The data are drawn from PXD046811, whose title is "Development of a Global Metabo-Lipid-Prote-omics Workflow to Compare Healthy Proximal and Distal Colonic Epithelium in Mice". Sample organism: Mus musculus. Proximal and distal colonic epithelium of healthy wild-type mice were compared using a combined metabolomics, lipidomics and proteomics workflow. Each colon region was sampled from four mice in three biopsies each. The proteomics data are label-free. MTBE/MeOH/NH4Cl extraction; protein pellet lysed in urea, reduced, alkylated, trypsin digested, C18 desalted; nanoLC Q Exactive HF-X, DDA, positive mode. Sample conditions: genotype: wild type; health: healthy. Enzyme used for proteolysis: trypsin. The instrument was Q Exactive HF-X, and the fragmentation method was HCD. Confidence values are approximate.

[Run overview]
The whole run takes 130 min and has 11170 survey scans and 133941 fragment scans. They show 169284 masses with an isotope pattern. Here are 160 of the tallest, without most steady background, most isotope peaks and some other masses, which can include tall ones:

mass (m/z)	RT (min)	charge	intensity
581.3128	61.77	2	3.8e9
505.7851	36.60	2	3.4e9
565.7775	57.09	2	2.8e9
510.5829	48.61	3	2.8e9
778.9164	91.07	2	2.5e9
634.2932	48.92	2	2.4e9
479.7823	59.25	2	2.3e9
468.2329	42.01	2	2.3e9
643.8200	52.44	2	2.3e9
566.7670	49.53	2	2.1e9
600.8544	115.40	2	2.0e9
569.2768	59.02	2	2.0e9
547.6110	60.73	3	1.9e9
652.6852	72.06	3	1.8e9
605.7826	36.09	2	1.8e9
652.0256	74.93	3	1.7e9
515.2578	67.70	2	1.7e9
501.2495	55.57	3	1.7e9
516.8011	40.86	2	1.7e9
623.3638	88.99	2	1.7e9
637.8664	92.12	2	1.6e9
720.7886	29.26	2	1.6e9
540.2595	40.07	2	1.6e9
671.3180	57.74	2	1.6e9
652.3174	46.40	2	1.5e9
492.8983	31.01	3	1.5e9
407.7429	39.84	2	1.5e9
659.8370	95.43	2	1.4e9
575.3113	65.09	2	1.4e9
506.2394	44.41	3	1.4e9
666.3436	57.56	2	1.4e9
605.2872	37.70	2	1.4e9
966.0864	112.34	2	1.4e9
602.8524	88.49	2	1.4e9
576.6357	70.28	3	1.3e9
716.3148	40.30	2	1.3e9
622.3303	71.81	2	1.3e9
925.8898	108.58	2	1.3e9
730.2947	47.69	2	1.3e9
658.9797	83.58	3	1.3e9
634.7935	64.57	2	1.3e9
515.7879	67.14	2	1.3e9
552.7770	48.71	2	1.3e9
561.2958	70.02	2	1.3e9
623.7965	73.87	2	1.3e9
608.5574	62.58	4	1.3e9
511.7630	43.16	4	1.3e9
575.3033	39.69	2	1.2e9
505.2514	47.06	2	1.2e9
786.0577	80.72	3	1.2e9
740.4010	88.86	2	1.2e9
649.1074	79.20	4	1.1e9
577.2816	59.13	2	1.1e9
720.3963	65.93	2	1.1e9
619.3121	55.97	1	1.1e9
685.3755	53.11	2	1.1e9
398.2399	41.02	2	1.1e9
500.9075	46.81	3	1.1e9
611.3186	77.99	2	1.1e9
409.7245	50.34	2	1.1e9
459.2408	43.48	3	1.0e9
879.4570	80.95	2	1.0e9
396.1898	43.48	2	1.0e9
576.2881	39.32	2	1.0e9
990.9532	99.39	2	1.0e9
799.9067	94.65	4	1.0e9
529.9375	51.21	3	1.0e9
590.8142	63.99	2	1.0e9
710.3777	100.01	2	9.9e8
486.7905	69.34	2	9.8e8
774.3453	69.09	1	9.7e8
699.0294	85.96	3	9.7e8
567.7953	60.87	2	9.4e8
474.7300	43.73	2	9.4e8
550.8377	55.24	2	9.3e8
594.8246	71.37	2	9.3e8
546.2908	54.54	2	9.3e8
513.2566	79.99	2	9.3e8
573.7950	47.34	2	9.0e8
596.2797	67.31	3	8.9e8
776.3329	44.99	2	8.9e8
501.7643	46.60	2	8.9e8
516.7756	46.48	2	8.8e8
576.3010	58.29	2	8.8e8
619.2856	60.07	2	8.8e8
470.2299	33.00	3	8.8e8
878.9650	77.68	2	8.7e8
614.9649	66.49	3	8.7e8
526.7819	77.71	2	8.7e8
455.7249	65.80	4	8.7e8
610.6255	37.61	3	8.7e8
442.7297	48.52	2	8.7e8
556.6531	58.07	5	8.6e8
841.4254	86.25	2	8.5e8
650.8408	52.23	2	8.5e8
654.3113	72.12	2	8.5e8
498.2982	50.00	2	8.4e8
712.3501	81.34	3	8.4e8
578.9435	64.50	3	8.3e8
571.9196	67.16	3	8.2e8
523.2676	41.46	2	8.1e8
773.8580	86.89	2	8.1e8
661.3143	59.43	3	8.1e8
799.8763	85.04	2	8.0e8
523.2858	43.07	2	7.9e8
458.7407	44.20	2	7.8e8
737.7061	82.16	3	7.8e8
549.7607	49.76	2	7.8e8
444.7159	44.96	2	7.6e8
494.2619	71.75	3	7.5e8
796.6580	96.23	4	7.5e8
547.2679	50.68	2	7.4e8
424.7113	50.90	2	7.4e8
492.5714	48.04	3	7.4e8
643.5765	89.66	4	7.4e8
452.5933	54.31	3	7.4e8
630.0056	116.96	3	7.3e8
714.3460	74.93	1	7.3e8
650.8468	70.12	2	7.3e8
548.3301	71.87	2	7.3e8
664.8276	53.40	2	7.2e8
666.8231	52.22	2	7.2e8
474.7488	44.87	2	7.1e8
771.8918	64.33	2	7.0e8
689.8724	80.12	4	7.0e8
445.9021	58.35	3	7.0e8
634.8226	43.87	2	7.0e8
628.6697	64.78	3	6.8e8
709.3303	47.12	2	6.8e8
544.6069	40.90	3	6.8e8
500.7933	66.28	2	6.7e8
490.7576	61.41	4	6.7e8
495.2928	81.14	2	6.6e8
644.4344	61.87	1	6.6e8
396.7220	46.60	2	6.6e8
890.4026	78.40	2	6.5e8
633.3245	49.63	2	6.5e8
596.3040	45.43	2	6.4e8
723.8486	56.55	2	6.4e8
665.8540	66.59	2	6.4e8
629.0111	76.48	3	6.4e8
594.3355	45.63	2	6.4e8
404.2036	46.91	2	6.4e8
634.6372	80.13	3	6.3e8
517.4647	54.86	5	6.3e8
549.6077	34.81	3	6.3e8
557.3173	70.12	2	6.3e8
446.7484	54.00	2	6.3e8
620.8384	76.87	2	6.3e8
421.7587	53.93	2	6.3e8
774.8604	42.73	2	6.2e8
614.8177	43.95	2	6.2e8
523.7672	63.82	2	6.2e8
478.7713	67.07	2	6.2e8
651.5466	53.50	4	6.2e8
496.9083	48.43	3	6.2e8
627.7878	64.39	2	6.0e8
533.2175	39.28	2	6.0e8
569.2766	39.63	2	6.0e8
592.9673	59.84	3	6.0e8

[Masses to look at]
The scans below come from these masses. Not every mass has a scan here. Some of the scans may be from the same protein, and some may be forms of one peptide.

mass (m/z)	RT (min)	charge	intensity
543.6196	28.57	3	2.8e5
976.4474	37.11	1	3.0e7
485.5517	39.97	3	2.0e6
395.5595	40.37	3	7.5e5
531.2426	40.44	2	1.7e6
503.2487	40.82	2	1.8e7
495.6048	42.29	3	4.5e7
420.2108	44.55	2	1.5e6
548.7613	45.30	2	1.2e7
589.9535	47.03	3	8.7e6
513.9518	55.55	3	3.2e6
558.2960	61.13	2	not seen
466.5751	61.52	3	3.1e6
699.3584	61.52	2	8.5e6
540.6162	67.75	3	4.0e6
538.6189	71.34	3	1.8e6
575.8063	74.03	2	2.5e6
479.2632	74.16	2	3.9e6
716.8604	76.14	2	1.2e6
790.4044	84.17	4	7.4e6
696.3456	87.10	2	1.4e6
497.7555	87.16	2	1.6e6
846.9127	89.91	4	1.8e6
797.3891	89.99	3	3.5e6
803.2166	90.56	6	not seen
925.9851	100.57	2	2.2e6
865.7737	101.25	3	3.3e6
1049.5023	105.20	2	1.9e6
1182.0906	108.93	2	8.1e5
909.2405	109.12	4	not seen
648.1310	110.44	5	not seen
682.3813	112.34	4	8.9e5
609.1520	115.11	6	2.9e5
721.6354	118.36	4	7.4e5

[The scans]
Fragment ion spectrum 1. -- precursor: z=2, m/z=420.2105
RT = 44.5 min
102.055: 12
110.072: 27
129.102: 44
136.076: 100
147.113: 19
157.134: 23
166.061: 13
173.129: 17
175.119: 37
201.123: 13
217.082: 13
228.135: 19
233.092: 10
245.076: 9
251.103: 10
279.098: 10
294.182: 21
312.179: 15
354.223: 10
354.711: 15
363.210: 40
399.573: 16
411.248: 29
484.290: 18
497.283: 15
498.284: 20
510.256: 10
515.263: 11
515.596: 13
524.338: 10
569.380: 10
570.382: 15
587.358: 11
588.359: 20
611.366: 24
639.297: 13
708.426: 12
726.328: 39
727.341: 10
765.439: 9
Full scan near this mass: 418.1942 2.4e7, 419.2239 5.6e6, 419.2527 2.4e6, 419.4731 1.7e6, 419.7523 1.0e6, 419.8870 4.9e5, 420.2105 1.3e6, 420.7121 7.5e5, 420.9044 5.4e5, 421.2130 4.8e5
First choice: LSETDFK, 99%
Fragment ions: y1 (147.113); y2 (294.182); y4 (510.256); y5 (639.297); y6 (726.328); b2 (201.123); y1-H2O (129.102); a2 (173.129); imm. E (102.055)

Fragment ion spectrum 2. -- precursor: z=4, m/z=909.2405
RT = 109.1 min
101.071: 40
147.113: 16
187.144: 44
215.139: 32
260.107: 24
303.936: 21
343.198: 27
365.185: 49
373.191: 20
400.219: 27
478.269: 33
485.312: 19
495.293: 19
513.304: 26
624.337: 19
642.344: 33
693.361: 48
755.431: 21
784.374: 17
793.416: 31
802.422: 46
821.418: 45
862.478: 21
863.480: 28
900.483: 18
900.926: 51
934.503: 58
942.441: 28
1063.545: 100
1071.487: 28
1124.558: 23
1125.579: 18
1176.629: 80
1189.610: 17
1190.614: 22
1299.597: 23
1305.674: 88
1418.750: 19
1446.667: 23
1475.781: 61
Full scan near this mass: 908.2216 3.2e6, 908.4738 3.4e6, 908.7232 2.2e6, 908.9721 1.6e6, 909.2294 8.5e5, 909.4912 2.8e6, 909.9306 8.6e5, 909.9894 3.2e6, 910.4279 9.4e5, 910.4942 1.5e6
First choice: KSQFRLPFKPTTPVIMVGPGTGVAPFMGFIQER, 60%
Fragment ions: y9 (1124.558); imm. Q (101.071)
Probable co-eluting peptide: TLQGLEIELQSQLSMK (2+), giving y1 (147.113); b2 (215.139); b3 (343.198); y3 (365.185); b4 (400.219); y4 (478.269); b5 (513.304); b6 (642.344); y6 (693.361); b7 (755.431); y7 (821.418); y8 (934.503); y9 (1063.545); y10 (1176.629); y11 (1305.674); y12 (1418.750); y13 (1475.781)

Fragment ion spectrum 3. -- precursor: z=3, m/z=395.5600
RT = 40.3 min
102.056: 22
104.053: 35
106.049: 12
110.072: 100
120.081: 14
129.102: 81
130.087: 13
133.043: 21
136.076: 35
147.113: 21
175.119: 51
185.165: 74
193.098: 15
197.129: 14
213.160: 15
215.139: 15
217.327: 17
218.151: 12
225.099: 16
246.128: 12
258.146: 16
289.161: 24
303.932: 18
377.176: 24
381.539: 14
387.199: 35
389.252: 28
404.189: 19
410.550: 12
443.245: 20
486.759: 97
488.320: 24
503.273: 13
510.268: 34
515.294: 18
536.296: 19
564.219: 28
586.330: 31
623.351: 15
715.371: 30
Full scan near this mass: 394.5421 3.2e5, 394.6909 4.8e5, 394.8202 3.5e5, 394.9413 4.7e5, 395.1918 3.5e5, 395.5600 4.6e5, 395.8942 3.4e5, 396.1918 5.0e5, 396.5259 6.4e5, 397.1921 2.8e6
First choice: LVSGLEAKPDR, 99%
Fragment ions: y1 (175.119); y3 (387.199); y4 (515.294); y4 2+ (258.146); y5 (586.330); y6 (715.371); y8 2+ (443.245); y9 2+ (486.759); y10 2+ (536.296); b2 (213.160); a2 (185.165); imm. E (102.056)

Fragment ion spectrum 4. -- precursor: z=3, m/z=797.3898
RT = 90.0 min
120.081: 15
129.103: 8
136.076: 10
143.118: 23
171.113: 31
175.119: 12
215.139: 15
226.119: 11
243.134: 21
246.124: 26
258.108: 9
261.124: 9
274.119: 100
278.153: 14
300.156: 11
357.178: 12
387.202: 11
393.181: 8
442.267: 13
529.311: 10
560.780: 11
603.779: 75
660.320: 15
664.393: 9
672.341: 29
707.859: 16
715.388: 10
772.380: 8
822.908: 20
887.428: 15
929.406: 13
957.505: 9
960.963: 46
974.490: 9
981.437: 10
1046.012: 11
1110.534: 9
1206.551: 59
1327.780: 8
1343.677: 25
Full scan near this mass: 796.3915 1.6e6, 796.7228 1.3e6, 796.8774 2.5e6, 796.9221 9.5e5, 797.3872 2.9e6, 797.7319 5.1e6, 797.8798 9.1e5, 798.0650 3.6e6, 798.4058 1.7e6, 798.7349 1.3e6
First choice: VAEGIFETEAPGGYKFYLQDR, 90%
Fragment ions: y1 (175.119); y11 (1343.677); y11 2+ (672.341); y12 2+ (707.859); y13 2+ (772.380); y14 2+ (822.908); y15 2+ (887.428); y16 2+ (960.963); y18 2+ (1046.012); y19 2+ (1110.534); b2 (171.113); b3 (300.156); b4 (357.178); a2 (143.118); APG internal (226.119); AEG internal (258.108); imm. F (120.081); imm. Y (136.076)

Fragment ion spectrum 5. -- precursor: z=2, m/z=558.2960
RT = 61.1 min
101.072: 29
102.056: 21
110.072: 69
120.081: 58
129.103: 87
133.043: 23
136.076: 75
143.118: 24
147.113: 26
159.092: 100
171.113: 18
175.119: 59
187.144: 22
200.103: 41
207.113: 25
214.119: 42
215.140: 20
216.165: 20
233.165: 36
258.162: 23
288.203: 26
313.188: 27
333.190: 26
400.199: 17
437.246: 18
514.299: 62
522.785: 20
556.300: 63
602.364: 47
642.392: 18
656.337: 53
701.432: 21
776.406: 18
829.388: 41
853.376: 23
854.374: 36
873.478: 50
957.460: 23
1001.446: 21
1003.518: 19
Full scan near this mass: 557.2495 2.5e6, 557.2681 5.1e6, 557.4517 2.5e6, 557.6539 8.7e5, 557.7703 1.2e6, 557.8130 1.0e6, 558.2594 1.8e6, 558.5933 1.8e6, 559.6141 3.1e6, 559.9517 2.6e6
First choice: AQLFPAEPSR, 98%
Fragment ions: y1 (175.119); y6 (656.337); b2 (200.103); b3 (313.188); imm. Q (101.072); imm. E (102.056); imm. F (120.081)

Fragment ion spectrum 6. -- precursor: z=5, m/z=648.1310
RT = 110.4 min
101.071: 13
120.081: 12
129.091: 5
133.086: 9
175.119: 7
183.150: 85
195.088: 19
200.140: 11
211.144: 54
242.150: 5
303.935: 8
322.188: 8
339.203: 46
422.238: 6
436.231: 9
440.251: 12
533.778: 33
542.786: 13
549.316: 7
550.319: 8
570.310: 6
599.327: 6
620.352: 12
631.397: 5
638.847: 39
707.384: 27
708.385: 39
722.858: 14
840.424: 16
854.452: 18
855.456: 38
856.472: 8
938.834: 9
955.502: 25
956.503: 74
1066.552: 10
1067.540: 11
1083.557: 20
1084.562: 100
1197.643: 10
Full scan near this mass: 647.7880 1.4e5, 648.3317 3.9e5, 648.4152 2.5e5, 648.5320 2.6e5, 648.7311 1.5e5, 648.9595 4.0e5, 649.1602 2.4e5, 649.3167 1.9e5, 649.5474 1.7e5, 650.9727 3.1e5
First choice: GHPEPLDLHLGMFLPTLLHQATEEQQER, 60%
Fragment ions: y1 (175.119); y14 2+ (840.424); b2 (195.088); b13 2+ (722.858); imm. Q (101.071); imm. F (120.081)

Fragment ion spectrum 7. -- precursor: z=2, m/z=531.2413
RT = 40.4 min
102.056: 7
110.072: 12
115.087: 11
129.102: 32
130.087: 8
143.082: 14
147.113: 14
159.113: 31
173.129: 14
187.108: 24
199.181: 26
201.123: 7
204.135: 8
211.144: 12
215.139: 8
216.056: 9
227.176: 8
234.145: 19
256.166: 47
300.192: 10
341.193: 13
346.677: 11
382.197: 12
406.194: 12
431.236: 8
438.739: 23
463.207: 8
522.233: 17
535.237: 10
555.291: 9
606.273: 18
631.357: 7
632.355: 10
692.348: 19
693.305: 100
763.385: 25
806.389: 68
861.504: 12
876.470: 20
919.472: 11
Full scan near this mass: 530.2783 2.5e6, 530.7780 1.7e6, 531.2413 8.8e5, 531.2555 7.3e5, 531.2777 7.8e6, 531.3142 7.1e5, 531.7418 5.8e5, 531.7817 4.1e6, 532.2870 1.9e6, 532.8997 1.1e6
First choice: C[Pyro-carbamidomethyl]LDDHKYK, 30%
Fragment ions: y1 (147.113); y1-H2O (129.102); y1-NH3 (130.087); prec-H2O 2+ (522.233); imm. H (110.072)

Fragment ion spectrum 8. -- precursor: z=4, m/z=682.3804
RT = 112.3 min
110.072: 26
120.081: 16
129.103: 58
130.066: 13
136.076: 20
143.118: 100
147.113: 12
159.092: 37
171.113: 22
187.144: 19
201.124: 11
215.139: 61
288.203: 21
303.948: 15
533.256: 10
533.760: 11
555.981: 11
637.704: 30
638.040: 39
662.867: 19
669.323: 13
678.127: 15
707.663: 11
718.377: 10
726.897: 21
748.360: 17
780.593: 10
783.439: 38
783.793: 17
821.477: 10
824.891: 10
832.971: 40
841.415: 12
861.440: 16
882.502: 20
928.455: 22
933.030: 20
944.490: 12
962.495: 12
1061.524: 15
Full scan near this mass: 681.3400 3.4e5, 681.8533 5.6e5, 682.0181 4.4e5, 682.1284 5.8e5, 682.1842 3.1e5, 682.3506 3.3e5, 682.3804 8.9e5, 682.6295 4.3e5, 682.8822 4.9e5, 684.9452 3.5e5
First choice: GNTKFEALTVVIQHLLSEREEALK isolated at M+1, 90%
Fragment ions: y1 (147.113); y11 2+ (662.867); y12 2+ (726.897); y13 2+ (783.439); y14 2+ (832.971); y15 2+ (882.502); y16 2+ (933.030); b7 (748.360); b8 (861.440); b9 (962.495); y1-H2O (129.103); y12-NH3 2+ (718.377); b9-H2O (944.490); imm. H (110.072); imm. F (120.081)

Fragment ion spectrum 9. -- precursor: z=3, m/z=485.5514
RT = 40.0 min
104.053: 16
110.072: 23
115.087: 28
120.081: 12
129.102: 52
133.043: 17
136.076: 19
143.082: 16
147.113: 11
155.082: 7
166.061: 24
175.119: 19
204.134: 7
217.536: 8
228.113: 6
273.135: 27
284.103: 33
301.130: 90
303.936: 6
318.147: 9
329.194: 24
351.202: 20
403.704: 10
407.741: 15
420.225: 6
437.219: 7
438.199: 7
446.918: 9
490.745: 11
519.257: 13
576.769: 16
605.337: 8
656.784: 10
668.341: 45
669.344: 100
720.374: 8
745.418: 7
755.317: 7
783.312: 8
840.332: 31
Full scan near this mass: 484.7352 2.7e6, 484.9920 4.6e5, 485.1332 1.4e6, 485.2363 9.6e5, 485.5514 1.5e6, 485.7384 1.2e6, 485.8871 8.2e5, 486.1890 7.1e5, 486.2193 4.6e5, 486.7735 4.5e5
First choice: AAC[Carbamidomethyl]N[Deamidated]GPYDGKWSK, 99%
Fragment ions: y1 (147.113); y3 (420.225); y5 (605.337); y6 (720.374); y8 2+ (490.745); y9 2+ (519.257); y10 2+ (576.769); y11 2+ (656.784); b2 (143.082); y1-H2O (129.102); a2 (115.087); imm. C(cam) (133.043); imm. Y (136.076)

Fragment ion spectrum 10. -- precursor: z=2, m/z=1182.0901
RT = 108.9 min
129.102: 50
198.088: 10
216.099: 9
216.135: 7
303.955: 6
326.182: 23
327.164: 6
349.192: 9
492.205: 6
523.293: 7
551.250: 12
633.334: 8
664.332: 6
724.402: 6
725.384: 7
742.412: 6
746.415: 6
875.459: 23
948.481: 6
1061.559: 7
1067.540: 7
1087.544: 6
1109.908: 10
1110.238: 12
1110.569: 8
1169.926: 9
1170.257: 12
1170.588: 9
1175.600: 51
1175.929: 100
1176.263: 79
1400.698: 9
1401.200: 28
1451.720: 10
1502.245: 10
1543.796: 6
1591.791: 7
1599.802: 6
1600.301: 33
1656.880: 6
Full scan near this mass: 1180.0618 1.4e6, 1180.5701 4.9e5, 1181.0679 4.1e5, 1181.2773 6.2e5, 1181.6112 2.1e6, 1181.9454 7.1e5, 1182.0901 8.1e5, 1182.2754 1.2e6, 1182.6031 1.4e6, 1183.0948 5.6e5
First choice: FRTIDIEPDIETLLSQQSGNS, 90%
Fragment ions: y5 (492.205); b5 (633.334); b6 (746.415); b7 (875.459); b9 (1087.544); b13 (1543.796); b14 (1656.880)
Probable co-eluting peptide: QSKPVTTPEEIAQVATISANGDKDIGNIISDAMK (3+), giving b2 (216.099); y3 (349.192); y5 (551.250); y6 (664.332); b7 (742.412); y9 (948.481); y10 (1061.559)

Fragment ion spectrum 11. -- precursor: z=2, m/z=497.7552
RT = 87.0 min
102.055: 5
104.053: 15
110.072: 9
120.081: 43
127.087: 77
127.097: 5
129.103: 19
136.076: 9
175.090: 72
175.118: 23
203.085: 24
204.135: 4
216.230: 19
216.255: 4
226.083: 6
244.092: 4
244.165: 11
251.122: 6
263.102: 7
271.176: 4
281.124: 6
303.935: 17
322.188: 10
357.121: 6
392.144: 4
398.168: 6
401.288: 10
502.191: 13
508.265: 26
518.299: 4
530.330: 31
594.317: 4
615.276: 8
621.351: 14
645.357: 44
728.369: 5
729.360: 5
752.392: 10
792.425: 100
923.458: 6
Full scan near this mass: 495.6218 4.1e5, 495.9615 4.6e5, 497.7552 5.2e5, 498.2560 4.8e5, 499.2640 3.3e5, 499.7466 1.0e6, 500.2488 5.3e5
First choice: AMFDEILR, 99%
Fragment ions: y1 (175.118); y3 (401.288); y4 (530.330); y5 (645.357); y6 (792.425); y7 (923.458); b2 (203.085); y2-NH3 (271.176); a2 (175.090); FD internal (263.102); FDE internal (392.144); imm. E (102.055); imm. M (104.053); imm. F (120.081)

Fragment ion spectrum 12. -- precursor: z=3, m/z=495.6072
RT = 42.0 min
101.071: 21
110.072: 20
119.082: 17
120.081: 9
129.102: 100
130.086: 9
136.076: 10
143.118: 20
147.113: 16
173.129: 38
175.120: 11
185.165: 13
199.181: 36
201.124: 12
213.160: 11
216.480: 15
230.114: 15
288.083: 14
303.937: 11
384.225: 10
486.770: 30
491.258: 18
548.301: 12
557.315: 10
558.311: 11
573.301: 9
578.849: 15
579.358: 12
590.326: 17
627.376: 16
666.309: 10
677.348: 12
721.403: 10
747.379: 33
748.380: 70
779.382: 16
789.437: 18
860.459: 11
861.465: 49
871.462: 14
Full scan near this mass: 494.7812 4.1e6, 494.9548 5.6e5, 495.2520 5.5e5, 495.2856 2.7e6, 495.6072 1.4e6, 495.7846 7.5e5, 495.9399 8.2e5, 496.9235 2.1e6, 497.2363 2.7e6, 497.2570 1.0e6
First choice: LITSQAAQVTTHSK, 60%
Fragment ions: y1 (147.113); y5 (573.301); y8 (871.462); y1-H2O (129.102); y1-NH3 (130.086); y13-H2O 2+ (677.348); a2 (199.181); imm. Q (101.071); imm. H (110.072)

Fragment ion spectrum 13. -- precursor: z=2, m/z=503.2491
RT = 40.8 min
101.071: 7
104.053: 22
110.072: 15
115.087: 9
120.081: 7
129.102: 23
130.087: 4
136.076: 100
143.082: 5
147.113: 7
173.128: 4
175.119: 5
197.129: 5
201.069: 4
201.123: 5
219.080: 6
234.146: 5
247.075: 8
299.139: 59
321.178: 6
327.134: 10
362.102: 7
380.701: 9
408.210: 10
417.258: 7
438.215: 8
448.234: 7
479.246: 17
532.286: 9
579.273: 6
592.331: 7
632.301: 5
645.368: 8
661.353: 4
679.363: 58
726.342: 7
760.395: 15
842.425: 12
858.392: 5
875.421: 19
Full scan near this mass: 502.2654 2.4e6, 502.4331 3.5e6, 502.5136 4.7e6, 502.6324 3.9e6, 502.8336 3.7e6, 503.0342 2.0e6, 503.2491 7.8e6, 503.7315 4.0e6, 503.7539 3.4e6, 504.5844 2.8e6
First choice: YYSIASSSK, 99%
Fragment ions: y1 (147.113); y2 (234.146); y3 (321.178); y4 (408.210); y5 (479.246); y6 (592.331); y7 (679.363); y8 (842.425); b2 (327.134); y1-H2O (129.102); y1-NH3 (130.087); y7-H2O (661.353); a2 (299.139); SI-CO internal (173.128); SI internal (201.123); imm. Y (136.076)

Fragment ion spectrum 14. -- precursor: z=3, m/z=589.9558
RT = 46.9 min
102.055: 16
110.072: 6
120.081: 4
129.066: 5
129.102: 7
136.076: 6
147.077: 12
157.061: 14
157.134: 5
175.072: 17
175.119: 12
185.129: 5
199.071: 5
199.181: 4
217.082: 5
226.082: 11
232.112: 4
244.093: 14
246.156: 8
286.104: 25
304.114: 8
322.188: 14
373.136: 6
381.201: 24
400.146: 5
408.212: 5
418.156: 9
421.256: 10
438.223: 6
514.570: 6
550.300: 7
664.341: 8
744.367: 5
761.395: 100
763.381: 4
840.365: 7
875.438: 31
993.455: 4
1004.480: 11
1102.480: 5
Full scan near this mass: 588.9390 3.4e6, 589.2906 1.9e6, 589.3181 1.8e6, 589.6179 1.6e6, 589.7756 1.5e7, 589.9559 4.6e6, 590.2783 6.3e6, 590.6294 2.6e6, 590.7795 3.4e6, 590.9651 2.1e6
First choice: LIHEGGAHIYVC[Carbamidomethyl]GDAR, 90%
Fragment ions: y1 (175.119); y2 (246.156); y7 (840.365); y14 3+ (514.570); b5 (550.300); b8 2+ (408.212); a2 (199.181); imm. E (102.055); imm. H (110.072); imm. Y (136.076)

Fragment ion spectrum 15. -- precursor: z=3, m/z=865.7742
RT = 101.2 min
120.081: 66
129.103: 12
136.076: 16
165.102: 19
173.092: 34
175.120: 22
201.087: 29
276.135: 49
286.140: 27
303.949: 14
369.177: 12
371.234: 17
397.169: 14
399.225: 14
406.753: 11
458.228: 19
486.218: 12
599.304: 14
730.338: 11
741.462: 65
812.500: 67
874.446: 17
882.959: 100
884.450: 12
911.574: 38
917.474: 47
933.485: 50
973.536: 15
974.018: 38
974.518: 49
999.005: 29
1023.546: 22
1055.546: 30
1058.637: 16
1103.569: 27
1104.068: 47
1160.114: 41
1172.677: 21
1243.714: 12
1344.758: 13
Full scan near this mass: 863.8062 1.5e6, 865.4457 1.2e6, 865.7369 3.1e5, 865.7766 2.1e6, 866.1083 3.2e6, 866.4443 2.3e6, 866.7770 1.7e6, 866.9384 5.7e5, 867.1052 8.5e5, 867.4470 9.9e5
First choice: AEN[Deamidated]GLLMTPC[Carbamidomethyl]YTANFVAPEVLKR, 95%
Fragment ions: y1 (175.120); y6 (741.462); y6 2+ (371.234); y7 (812.500); y7 2+ (406.753); y8 (911.574); y9 (1058.637); y10 (1172.677); y11 (1243.714); y12 (1344.758); y15 2+ (882.959); y16 2+ (933.485); y17 2+ (999.005); y18 2+ (1055.546); b2 (201.087); b5 (486.218); b6 (599.304); b7 (730.338); y15-NH3 2+ (874.446); y19-NH3 2+ (1103.569); a2 (173.092); a5 (458.228); N[Deamidated]GL internal (286.140); N[Deamidated]GLL internal (399.225); imm. F (120.081); imm. Y (136.076); y19-NH3 2+ isotope (1104.068)

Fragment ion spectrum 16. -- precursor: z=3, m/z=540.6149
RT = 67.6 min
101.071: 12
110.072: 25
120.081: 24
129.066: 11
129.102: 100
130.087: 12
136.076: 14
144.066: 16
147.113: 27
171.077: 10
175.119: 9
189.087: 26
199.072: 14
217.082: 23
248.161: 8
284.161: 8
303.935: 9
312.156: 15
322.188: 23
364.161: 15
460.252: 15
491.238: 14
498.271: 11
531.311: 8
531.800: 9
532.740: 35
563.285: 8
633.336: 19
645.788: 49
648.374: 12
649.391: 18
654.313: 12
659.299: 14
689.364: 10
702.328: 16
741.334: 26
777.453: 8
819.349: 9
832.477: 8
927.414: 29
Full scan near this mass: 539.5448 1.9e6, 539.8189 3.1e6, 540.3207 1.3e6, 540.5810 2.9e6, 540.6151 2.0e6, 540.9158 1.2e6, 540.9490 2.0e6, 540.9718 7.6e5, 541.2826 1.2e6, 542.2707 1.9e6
First choice: AGSEKADPSQFELLK, 90%
Fragment ions: y1 (147.113); y5 (649.391); y6 (777.453); b2 (129.066); b7 (659.299); y1-H2O (129.102); y1-NH3 (130.087); a2 (101.071); imm. F (120.081)

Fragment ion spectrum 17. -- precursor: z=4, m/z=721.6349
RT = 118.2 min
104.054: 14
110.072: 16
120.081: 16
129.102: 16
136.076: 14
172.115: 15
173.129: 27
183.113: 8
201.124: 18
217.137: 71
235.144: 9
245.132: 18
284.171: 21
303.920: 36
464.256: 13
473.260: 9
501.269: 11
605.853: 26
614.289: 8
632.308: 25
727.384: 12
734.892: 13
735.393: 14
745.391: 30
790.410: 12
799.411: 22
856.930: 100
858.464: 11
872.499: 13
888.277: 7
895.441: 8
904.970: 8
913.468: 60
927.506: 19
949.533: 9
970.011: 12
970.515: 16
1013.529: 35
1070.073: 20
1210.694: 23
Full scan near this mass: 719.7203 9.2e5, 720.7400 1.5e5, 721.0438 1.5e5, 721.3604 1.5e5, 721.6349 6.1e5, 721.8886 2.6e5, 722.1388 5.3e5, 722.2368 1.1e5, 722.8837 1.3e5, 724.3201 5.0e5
First choice: MITSAAGIISLLDEEEPQLKEFALHK, 90%
Fragment ions: y2 (284.171); y7 (872.499); y10 (1210.694); y10 2+ (605.853); y12 2+ (734.892); y13 2+ (799.411); y14 2+ (856.930); y15 2+ (913.468); y16 2+ (970.011); y17 2+ (1013.529); y18 2+ (1070.073); b2 (245.132); b7 (632.308); b8 (745.391); y1-H2O (129.102); y13-H2O 2+ (790.410); b8-H2O (727.384); b10-H2O (927.506); a2 (217.137); IS-CO internal (173.129); IS-H2O internal (183.113); IS internal (201.124); imm. M (104.054); imm. H (110.072); imm. F (120.081); y12 2+ isotope (735.393); y16 2+ isotope (970.515)

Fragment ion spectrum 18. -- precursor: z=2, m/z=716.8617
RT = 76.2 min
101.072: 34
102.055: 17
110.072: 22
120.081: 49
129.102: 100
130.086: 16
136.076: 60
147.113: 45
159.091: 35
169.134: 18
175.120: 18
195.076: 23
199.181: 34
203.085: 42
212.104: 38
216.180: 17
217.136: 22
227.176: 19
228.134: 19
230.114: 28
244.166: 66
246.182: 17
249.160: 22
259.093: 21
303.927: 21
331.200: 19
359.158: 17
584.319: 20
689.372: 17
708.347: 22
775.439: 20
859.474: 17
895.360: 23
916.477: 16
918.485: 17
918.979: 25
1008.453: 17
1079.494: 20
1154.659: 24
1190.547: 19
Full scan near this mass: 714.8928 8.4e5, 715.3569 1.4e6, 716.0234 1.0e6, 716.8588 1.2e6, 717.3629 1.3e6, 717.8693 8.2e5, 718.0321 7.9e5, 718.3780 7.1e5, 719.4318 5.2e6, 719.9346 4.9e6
First choice: KWDNGTFPGWPK, 90%
Fragment ions: y1 (147.113); y2 (244.166); y5 (584.319); y1-H2O (129.102); y1-NH3 (130.086); prec-NH3 2+ (708.347); imm. F (120.081); imm. W (159.091)

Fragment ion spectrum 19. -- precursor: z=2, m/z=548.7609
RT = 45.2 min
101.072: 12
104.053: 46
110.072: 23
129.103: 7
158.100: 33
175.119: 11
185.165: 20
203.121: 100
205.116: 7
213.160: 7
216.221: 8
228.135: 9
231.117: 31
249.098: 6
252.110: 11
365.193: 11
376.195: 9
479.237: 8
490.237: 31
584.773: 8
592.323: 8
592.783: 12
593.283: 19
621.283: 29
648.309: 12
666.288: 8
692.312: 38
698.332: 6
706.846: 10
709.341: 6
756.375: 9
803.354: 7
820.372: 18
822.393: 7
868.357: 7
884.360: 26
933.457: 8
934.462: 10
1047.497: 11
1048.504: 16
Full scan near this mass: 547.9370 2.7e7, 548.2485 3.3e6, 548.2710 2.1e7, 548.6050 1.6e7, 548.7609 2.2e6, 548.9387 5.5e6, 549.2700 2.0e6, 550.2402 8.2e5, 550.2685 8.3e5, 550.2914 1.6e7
First choice: VLSMTETC[Carbamidomethyl]R, 90%
Fragment ions: y1 (175.119); y5 (666.288); y7 (884.360); b2 (213.160); a2 (185.165); imm. M (104.053)

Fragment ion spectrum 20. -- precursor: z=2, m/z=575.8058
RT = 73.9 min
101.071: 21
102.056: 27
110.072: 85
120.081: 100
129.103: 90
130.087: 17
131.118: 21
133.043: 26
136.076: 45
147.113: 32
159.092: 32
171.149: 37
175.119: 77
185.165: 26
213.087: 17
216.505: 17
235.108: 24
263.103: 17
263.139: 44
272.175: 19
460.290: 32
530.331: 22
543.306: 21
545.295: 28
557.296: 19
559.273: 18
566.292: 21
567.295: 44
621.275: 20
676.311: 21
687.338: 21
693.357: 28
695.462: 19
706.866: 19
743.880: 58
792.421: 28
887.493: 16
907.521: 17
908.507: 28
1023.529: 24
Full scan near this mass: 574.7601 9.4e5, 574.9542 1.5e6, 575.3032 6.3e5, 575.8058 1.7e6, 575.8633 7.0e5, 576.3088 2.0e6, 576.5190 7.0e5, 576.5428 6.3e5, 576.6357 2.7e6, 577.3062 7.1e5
Against scan 11, the neutral mass is about 156.10 Da heavier. Shared peaks include that scan's y1, y4 and y6.
First choice: RAMFDEILR, 90%
Fragment ions: y1 (175.119); y4 (530.331); y6 (792.421); b5 (621.275); prec-NH3 2+ (567.295); imm. E (102.056); imm. F (120.081)

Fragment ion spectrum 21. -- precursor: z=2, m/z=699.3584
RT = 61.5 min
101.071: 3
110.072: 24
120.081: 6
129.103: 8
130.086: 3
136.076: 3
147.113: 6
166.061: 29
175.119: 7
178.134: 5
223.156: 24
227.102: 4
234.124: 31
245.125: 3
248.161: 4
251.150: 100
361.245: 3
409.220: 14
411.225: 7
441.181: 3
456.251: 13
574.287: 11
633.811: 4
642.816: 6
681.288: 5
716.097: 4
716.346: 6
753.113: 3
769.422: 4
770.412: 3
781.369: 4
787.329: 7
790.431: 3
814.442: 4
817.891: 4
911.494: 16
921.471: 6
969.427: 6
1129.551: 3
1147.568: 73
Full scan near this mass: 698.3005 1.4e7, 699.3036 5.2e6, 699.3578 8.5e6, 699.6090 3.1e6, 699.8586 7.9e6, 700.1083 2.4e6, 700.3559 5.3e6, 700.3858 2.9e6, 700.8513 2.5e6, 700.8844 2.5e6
First choice: LHPEMSNLDLTK, 99%
Fragment ions: y1 (147.113); y2 (248.161); y3 (361.245); y7 (790.431); y8 (921.471); y10 (1147.568); y10 2+ (574.287); y11 2+ (642.816); b2 (251.150); y1-H2O (129.103); y1-NH3 (130.086); y10-H2O (1129.551); y11-H2O 2+ (633.811); a2 (223.156); PE internal (227.102); imm. H (110.072)

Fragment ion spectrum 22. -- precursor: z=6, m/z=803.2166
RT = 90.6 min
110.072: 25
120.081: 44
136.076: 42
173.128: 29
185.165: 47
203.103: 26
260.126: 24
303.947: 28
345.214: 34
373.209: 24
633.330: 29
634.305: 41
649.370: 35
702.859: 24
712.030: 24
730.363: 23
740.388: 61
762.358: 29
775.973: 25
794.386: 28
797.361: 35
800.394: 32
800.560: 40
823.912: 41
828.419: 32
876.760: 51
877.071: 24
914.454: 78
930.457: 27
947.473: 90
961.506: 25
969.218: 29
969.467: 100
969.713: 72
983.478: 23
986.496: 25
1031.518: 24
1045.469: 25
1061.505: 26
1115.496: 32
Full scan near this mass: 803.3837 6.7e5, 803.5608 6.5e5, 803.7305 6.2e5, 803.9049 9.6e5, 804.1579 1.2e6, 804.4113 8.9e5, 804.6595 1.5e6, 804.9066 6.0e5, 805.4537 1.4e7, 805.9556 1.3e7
First choice: no confident match

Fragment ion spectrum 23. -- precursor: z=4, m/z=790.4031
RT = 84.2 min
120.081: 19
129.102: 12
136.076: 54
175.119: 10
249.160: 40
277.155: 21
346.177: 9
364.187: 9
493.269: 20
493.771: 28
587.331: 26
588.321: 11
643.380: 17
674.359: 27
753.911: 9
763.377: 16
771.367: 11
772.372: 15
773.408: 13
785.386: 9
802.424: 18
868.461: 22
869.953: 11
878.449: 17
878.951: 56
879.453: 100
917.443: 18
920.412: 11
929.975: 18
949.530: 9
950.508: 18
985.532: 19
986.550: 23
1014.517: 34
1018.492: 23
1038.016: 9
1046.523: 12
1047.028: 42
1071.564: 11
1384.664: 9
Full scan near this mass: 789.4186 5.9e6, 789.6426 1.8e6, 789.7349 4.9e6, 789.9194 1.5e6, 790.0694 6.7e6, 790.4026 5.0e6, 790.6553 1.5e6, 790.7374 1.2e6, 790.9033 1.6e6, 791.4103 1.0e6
First choice: C[Carbamidomethyl]LREEIHKDLLVTGAYEITDQSGGAGGLR, 90%
Fragment ions: y1 (175.119); y7 (587.331); y8 (674.359); y9 (802.424); y10 (917.443); y11 (1018.492); y21 2+ (1047.028); b12 2+ (753.911); b15 2+ (868.461); b17 2+ (1014.517); y9-NH3 (785.386); y21-H2O 2+ (1038.016); imm. Y (136.076)

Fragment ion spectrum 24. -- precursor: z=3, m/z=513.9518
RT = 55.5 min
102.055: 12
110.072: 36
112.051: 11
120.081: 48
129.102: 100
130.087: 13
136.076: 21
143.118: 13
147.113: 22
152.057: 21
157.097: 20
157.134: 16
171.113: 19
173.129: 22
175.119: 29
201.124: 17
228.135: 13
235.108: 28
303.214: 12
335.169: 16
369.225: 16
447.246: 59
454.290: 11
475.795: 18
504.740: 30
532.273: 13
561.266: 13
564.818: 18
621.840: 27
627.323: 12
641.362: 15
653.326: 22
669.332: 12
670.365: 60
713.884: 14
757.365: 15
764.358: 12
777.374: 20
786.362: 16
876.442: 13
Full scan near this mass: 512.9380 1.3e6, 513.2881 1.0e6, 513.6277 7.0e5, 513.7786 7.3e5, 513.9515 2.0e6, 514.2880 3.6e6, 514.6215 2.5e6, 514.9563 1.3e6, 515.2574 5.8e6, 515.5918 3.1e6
First choice: LSPNFHEAVTLRR, 90%
Fragment ions: y1 (175.119); y9 2+ (564.818); y10 2+ (621.840); y11 2+ (670.365); y11 3+ (447.246); y12 2+ (713.884); b2 (201.124); a2 (173.129); imm. E (102.055); imm. H (110.072); imm. F (120.081)

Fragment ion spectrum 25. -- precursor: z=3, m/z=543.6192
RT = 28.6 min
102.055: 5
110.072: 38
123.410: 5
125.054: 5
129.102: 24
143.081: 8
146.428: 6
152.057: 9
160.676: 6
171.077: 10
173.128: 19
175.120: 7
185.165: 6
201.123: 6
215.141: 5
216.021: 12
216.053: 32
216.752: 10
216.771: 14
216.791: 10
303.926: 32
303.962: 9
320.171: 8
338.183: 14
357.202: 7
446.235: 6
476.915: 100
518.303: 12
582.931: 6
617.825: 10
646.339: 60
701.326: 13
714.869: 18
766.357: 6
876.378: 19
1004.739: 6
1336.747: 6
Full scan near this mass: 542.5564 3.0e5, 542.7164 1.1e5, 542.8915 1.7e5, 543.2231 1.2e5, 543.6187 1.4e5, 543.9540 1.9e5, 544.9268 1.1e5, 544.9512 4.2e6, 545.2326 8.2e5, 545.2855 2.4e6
First choice: unidentified

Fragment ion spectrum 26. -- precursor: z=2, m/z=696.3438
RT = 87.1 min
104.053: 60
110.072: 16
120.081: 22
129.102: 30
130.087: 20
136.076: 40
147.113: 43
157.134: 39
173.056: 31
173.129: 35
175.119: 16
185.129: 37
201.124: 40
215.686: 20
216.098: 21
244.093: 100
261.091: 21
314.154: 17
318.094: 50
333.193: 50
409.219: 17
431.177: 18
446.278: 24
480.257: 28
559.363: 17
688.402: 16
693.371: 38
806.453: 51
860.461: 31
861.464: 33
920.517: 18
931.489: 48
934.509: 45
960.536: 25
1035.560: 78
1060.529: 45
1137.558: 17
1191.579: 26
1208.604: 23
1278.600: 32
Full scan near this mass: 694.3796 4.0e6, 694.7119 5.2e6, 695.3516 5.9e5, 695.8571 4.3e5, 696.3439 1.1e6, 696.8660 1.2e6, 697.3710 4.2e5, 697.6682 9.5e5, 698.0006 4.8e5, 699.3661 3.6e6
First choice: LSMENEELLWK, 90%
Fragment ions: y1 (147.113); y2 (333.193); y3 (446.278); y4 (559.363); y5 (688.402); y6 2+ (409.219); y7 (931.489); y8 (1060.529); y9 (1191.579); y10 (1278.600); b2 (201.124); y1-H2O (129.102); y1-NH3 (130.087); b3-H2O (314.154); a2 (173.129); imm. M (104.053)

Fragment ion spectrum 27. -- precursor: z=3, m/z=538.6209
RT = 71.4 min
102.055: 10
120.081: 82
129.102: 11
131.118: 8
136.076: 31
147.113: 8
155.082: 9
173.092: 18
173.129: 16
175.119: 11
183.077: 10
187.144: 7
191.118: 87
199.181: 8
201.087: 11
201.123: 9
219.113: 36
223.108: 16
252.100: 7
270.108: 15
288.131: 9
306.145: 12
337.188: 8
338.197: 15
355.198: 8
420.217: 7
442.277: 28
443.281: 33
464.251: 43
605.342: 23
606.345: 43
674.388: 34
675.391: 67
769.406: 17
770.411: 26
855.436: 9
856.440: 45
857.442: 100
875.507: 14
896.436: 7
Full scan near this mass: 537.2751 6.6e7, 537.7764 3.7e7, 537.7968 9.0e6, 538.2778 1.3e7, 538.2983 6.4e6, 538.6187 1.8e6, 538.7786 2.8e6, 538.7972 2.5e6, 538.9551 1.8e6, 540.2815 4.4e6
First choice: LQSIYIEEAEKYK, 60%
Fragment ions: y1 (147.113); y7 (896.436); y1-H2O (129.102); imm. E (102.055); imm. Y (136.076)
Probable co-eluting peptide: AFSYYGPLR (2+), giving y1 (175.119); b2 (219.113); b3 (306.145); y4 (442.277); y5 (605.342); y7 (855.436)

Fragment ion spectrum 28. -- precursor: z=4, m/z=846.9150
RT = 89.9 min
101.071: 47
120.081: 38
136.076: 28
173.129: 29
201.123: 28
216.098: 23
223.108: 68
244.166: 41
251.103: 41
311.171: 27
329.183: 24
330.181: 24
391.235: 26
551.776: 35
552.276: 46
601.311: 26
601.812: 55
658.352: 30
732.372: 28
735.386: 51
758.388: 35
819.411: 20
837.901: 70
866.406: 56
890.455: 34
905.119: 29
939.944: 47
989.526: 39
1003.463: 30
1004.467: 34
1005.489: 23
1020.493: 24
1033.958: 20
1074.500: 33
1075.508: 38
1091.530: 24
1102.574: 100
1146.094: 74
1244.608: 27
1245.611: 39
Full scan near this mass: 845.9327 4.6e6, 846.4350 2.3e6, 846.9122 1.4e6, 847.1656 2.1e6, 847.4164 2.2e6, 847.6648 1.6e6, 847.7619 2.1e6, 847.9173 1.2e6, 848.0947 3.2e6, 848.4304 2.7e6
First choice: ISQIDDPHVGPAYIFGPDSNSGQVAQYHFPK, 90%
Fragment ions: y2 (244.166); y3 (391.235); y6 (819.411); y7 (890.455); y8 (989.526); y15 2+ (837.901); y16 2+ (866.406); y17 2+ (939.944); y25 3+ (905.119); b2 (201.123); b3 (329.183); y11-NH3 (1244.608); b3-H2O (311.171); a2 (173.129); imm. Q (101.071); imm. F (120.081); imm. Y (136.076); y11-NH3 isotope (1245.611)

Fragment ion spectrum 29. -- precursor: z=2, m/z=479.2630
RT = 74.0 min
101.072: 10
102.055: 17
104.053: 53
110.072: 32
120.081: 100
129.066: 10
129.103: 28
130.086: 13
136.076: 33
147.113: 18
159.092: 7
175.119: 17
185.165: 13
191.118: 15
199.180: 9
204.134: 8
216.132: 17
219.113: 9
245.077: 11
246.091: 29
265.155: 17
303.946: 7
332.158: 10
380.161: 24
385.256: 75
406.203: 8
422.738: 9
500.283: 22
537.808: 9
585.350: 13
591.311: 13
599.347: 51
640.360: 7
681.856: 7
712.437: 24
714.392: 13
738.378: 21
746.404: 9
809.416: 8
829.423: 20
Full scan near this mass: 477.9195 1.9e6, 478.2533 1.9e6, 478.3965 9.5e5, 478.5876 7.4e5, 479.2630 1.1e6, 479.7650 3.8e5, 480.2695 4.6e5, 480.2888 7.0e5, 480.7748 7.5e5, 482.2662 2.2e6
First choice: GGMIVDPLR, 99%
Fragment ions: y1 (175.119); y3 (385.256); y4 (500.283); y5 (599.347); y6 (712.437); b3 (246.091); imm. M (104.053)

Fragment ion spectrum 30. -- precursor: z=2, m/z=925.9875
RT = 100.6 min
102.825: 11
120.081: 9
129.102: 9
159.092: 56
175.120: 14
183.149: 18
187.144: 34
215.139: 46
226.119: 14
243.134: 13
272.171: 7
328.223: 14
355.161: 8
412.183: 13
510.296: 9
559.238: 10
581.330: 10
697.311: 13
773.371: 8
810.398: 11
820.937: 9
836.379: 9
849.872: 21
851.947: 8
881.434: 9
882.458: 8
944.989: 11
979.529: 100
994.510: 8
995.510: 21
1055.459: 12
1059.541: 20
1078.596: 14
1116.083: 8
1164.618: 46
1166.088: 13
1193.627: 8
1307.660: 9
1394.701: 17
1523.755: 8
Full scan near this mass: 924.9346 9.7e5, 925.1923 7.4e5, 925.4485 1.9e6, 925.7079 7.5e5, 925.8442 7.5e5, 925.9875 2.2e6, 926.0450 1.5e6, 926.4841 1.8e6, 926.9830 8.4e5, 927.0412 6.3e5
First choice: TILESNDVPGMLAYSLK, 99%
Fragment ions: y4 (510.296); y5 (581.330); y9 (979.529); y10 (1078.596); y11 (1193.627); y12 (1307.660); y13 (1394.701); y14 (1523.755); b2 (215.139); b3 (328.223); b7 (773.371); y1-H2O (129.102); y15-NH3 2+ (810.398); a2 (187.144); LE internal (243.134)

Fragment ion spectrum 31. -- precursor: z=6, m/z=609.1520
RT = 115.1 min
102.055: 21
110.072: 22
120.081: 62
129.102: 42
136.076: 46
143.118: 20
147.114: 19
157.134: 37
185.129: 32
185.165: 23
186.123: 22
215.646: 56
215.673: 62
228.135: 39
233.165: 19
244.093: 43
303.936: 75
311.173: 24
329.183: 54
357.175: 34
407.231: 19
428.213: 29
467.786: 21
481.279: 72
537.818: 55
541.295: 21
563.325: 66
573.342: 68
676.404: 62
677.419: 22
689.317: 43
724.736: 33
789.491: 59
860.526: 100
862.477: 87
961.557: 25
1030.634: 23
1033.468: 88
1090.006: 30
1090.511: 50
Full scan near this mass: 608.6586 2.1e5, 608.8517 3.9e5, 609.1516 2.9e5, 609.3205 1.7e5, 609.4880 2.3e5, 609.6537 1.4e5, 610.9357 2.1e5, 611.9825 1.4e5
First choice: SMETHIIHTFKEDFYGEILNVAIVGYLRPEK, 60%
Fragment ions: y1 (147.114); y7 (862.477); y8 (961.557); y8 2+ (481.279); y9 2+ (537.818); y10 2+ (573.342); b17 2+ (1033.468); b17 3+ (689.317); b18 2+ (1090.006); y1-H2O (129.102); imm. E (102.055); imm. H (110.072); imm. F (120.081); imm. Y (136.076); b18 2+ isotope (1090.511)

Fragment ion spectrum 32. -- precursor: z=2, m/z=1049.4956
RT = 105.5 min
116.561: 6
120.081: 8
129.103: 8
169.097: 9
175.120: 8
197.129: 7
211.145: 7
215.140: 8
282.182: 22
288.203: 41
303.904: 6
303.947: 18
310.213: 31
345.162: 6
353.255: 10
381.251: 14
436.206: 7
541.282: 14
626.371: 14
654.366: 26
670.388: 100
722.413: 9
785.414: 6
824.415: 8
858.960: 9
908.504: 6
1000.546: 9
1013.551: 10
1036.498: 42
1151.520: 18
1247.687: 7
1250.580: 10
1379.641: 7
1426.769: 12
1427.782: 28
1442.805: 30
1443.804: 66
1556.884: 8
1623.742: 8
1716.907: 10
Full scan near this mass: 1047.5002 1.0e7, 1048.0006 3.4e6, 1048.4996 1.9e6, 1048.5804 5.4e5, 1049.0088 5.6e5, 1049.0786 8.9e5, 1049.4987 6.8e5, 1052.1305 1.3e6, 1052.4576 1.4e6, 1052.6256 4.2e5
First choice: LTIFDEEVDPDAGLFSSDK, 90%
Fragment ions: y4 (436.206); y8 (824.415); y10 (1036.498); y11 (1151.520); y12 (1250.580); y13 (1379.641); b2 (215.140); y1-H2O (129.103); b2-H2O (197.129); b3-H2O (310.213); imm. F (120.081)
Probable co-eluting peptide: APLVC[Carbamidomethyl]LPVFVSKDPGLDLR (2+), giving b2 (169.097); y1 (175.120); b3 (282.182); y2 (288.203); b4 (381.251); b5 (541.282); b6 (654.366); y6 (670.388); y7 (785.414); y9 (1000.546); y13 (1442.805)

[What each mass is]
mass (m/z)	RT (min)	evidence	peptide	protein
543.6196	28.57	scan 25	unlabelled	-
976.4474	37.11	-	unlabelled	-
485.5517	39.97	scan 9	AAC[Carbamidomethyl]N[Deamidated]GPYDGKWSK	Glod4
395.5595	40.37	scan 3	LVSGLEAKPDR	Tbx3
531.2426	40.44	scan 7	C[Pyro-carbamidomethyl]LDDHKYK (only a guess)	Psmd1, if the peptide is right
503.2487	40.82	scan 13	YYSIASSSK	Por
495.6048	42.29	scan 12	LITSQAAQVTTHSK (uncertain)	Mtus1, if the peptide is right
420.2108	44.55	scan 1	LSETDFK	Wtap
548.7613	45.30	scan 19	VLSMTETC[Carbamidomethyl]R	Psmd1
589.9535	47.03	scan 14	LIHEGGAHIYVC[Carbamidomethyl]GDAR	Por
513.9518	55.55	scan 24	LSPNFHEAVTLRR	Ptgr3
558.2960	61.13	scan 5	AQLFPAEPSR	Tbx3
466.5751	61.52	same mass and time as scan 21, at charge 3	LHPEMSNLDLTK	Ubtf
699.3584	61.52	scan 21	LHPEMSNLDLTK	Ubtf
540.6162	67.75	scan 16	AGSEKADPSQFELLK	Rps6ka1
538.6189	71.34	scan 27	LQSIYIEEAEKYK (uncertain)	Mtus1, if the peptide is right
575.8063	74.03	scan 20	RAMFDEILR	Hs1bp3
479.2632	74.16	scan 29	GGMIVDPLR	Psmf1
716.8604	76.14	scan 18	KWDNGTFPGWPK	Sf3a3
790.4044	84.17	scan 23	C[Carbamidomethyl]LREEIHKDLLVTGAYEITDQSGGAGGLR	Tmed10
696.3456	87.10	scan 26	LSMENEELLWK	Mtus1
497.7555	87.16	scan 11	AMFDEILR	Hs1bp3
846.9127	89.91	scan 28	ISQIDDPHVGPAYIFGPDSNSGQVAQYHFPK	Col18a1
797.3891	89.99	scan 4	VAEGIFETEAPGGYKFYLQDR	Glod4
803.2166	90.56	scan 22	unlabelled	-
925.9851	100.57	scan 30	TILESNDVPGMLAYSLK	Psmd1
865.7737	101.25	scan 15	AEN[Deamidated]GLLMTPC[Carbamidomethyl]YTANFVAPEVLKR	Rps6ka1 (or a close relative)
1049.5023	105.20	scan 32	LTIFDEEVDPDAGLFSSDK	Hs1bp3
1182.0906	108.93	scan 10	FRTIDIEPDIETLLSQQSGNS	Gpx1
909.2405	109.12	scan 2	KSQFRLPFKPTTPVIMVGPGTGVAPFMGFIQER (uncertain)	Por, if the peptide is right
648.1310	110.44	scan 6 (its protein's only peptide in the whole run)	GHPEPLDLHLGMFLPTLLHQATEEQQER (uncertain)	Acyl-coenzyme A oxidase (Q8C168), if the peptide is right (rests on one peptide)
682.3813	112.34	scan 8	GNTKFEALTVVIQHLLSEREEALK isolated at M+1	Mtus1
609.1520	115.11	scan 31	SMETHIIHTFKEDFYGEILNVAIVGYLRPEK (uncertain)	Rfk, if the peptide is right
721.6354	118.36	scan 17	MITSAAGIISLLDEEEPQLKEFALHK	Psmd1

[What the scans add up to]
- Scans 3 and 5: 2 peptides of T-box transcription factor TBX3 (Tbx3, P70324). These scans cover residues 412-421 and 725-735 of its 741 residues.
- Scans 4 and 9: 2 peptides of Glyoxalase domain-containing protein 4 (Glod4, Q9CPV4). These scans cover residues 43-55 and 110-130 of its 298 residues.
- Scans 8 and 26: 2 peptides of Microtubule-associated tumor suppressor 1 homolog (Mtus1, Q5HZI1). These scans cover residues 865-888 and 1163-1173 of its 1210 residues. Scans 12 and 27 may belong here too.
- Scans 11, 20 and 32: 3 peptides of HCLS1-binding protein 3 (Hs1bp3, Q3TC93). These scans cover residues 109-117 and 233-251 of its 395 residues.
- Scans 13 and 14: 2 peptides of NADPH--cytochrome P450 reductase (Por, P37040). These scans cover residues 455-463 and 619-634 of its 678 residues. Scan 2 may belong here too.
- Scans 15 and 16: 2 peptides of Ribosomal protein S6 kinase alpha-1 (Rps6ka1, P18653). These scans cover residues 52-66 and 555-577 of its 724 residues. 1 of the peptides could also come from a close relative.
- Scans 17, 19 and 30: 3 peptides of 26S proteasome non-ATPase regulatory subunit 1 (Psmd1, Q3TXS7). These scans cover residues 1-26, 166-182 and 891-899 of its 953 residues. Scan 7 may belong here too.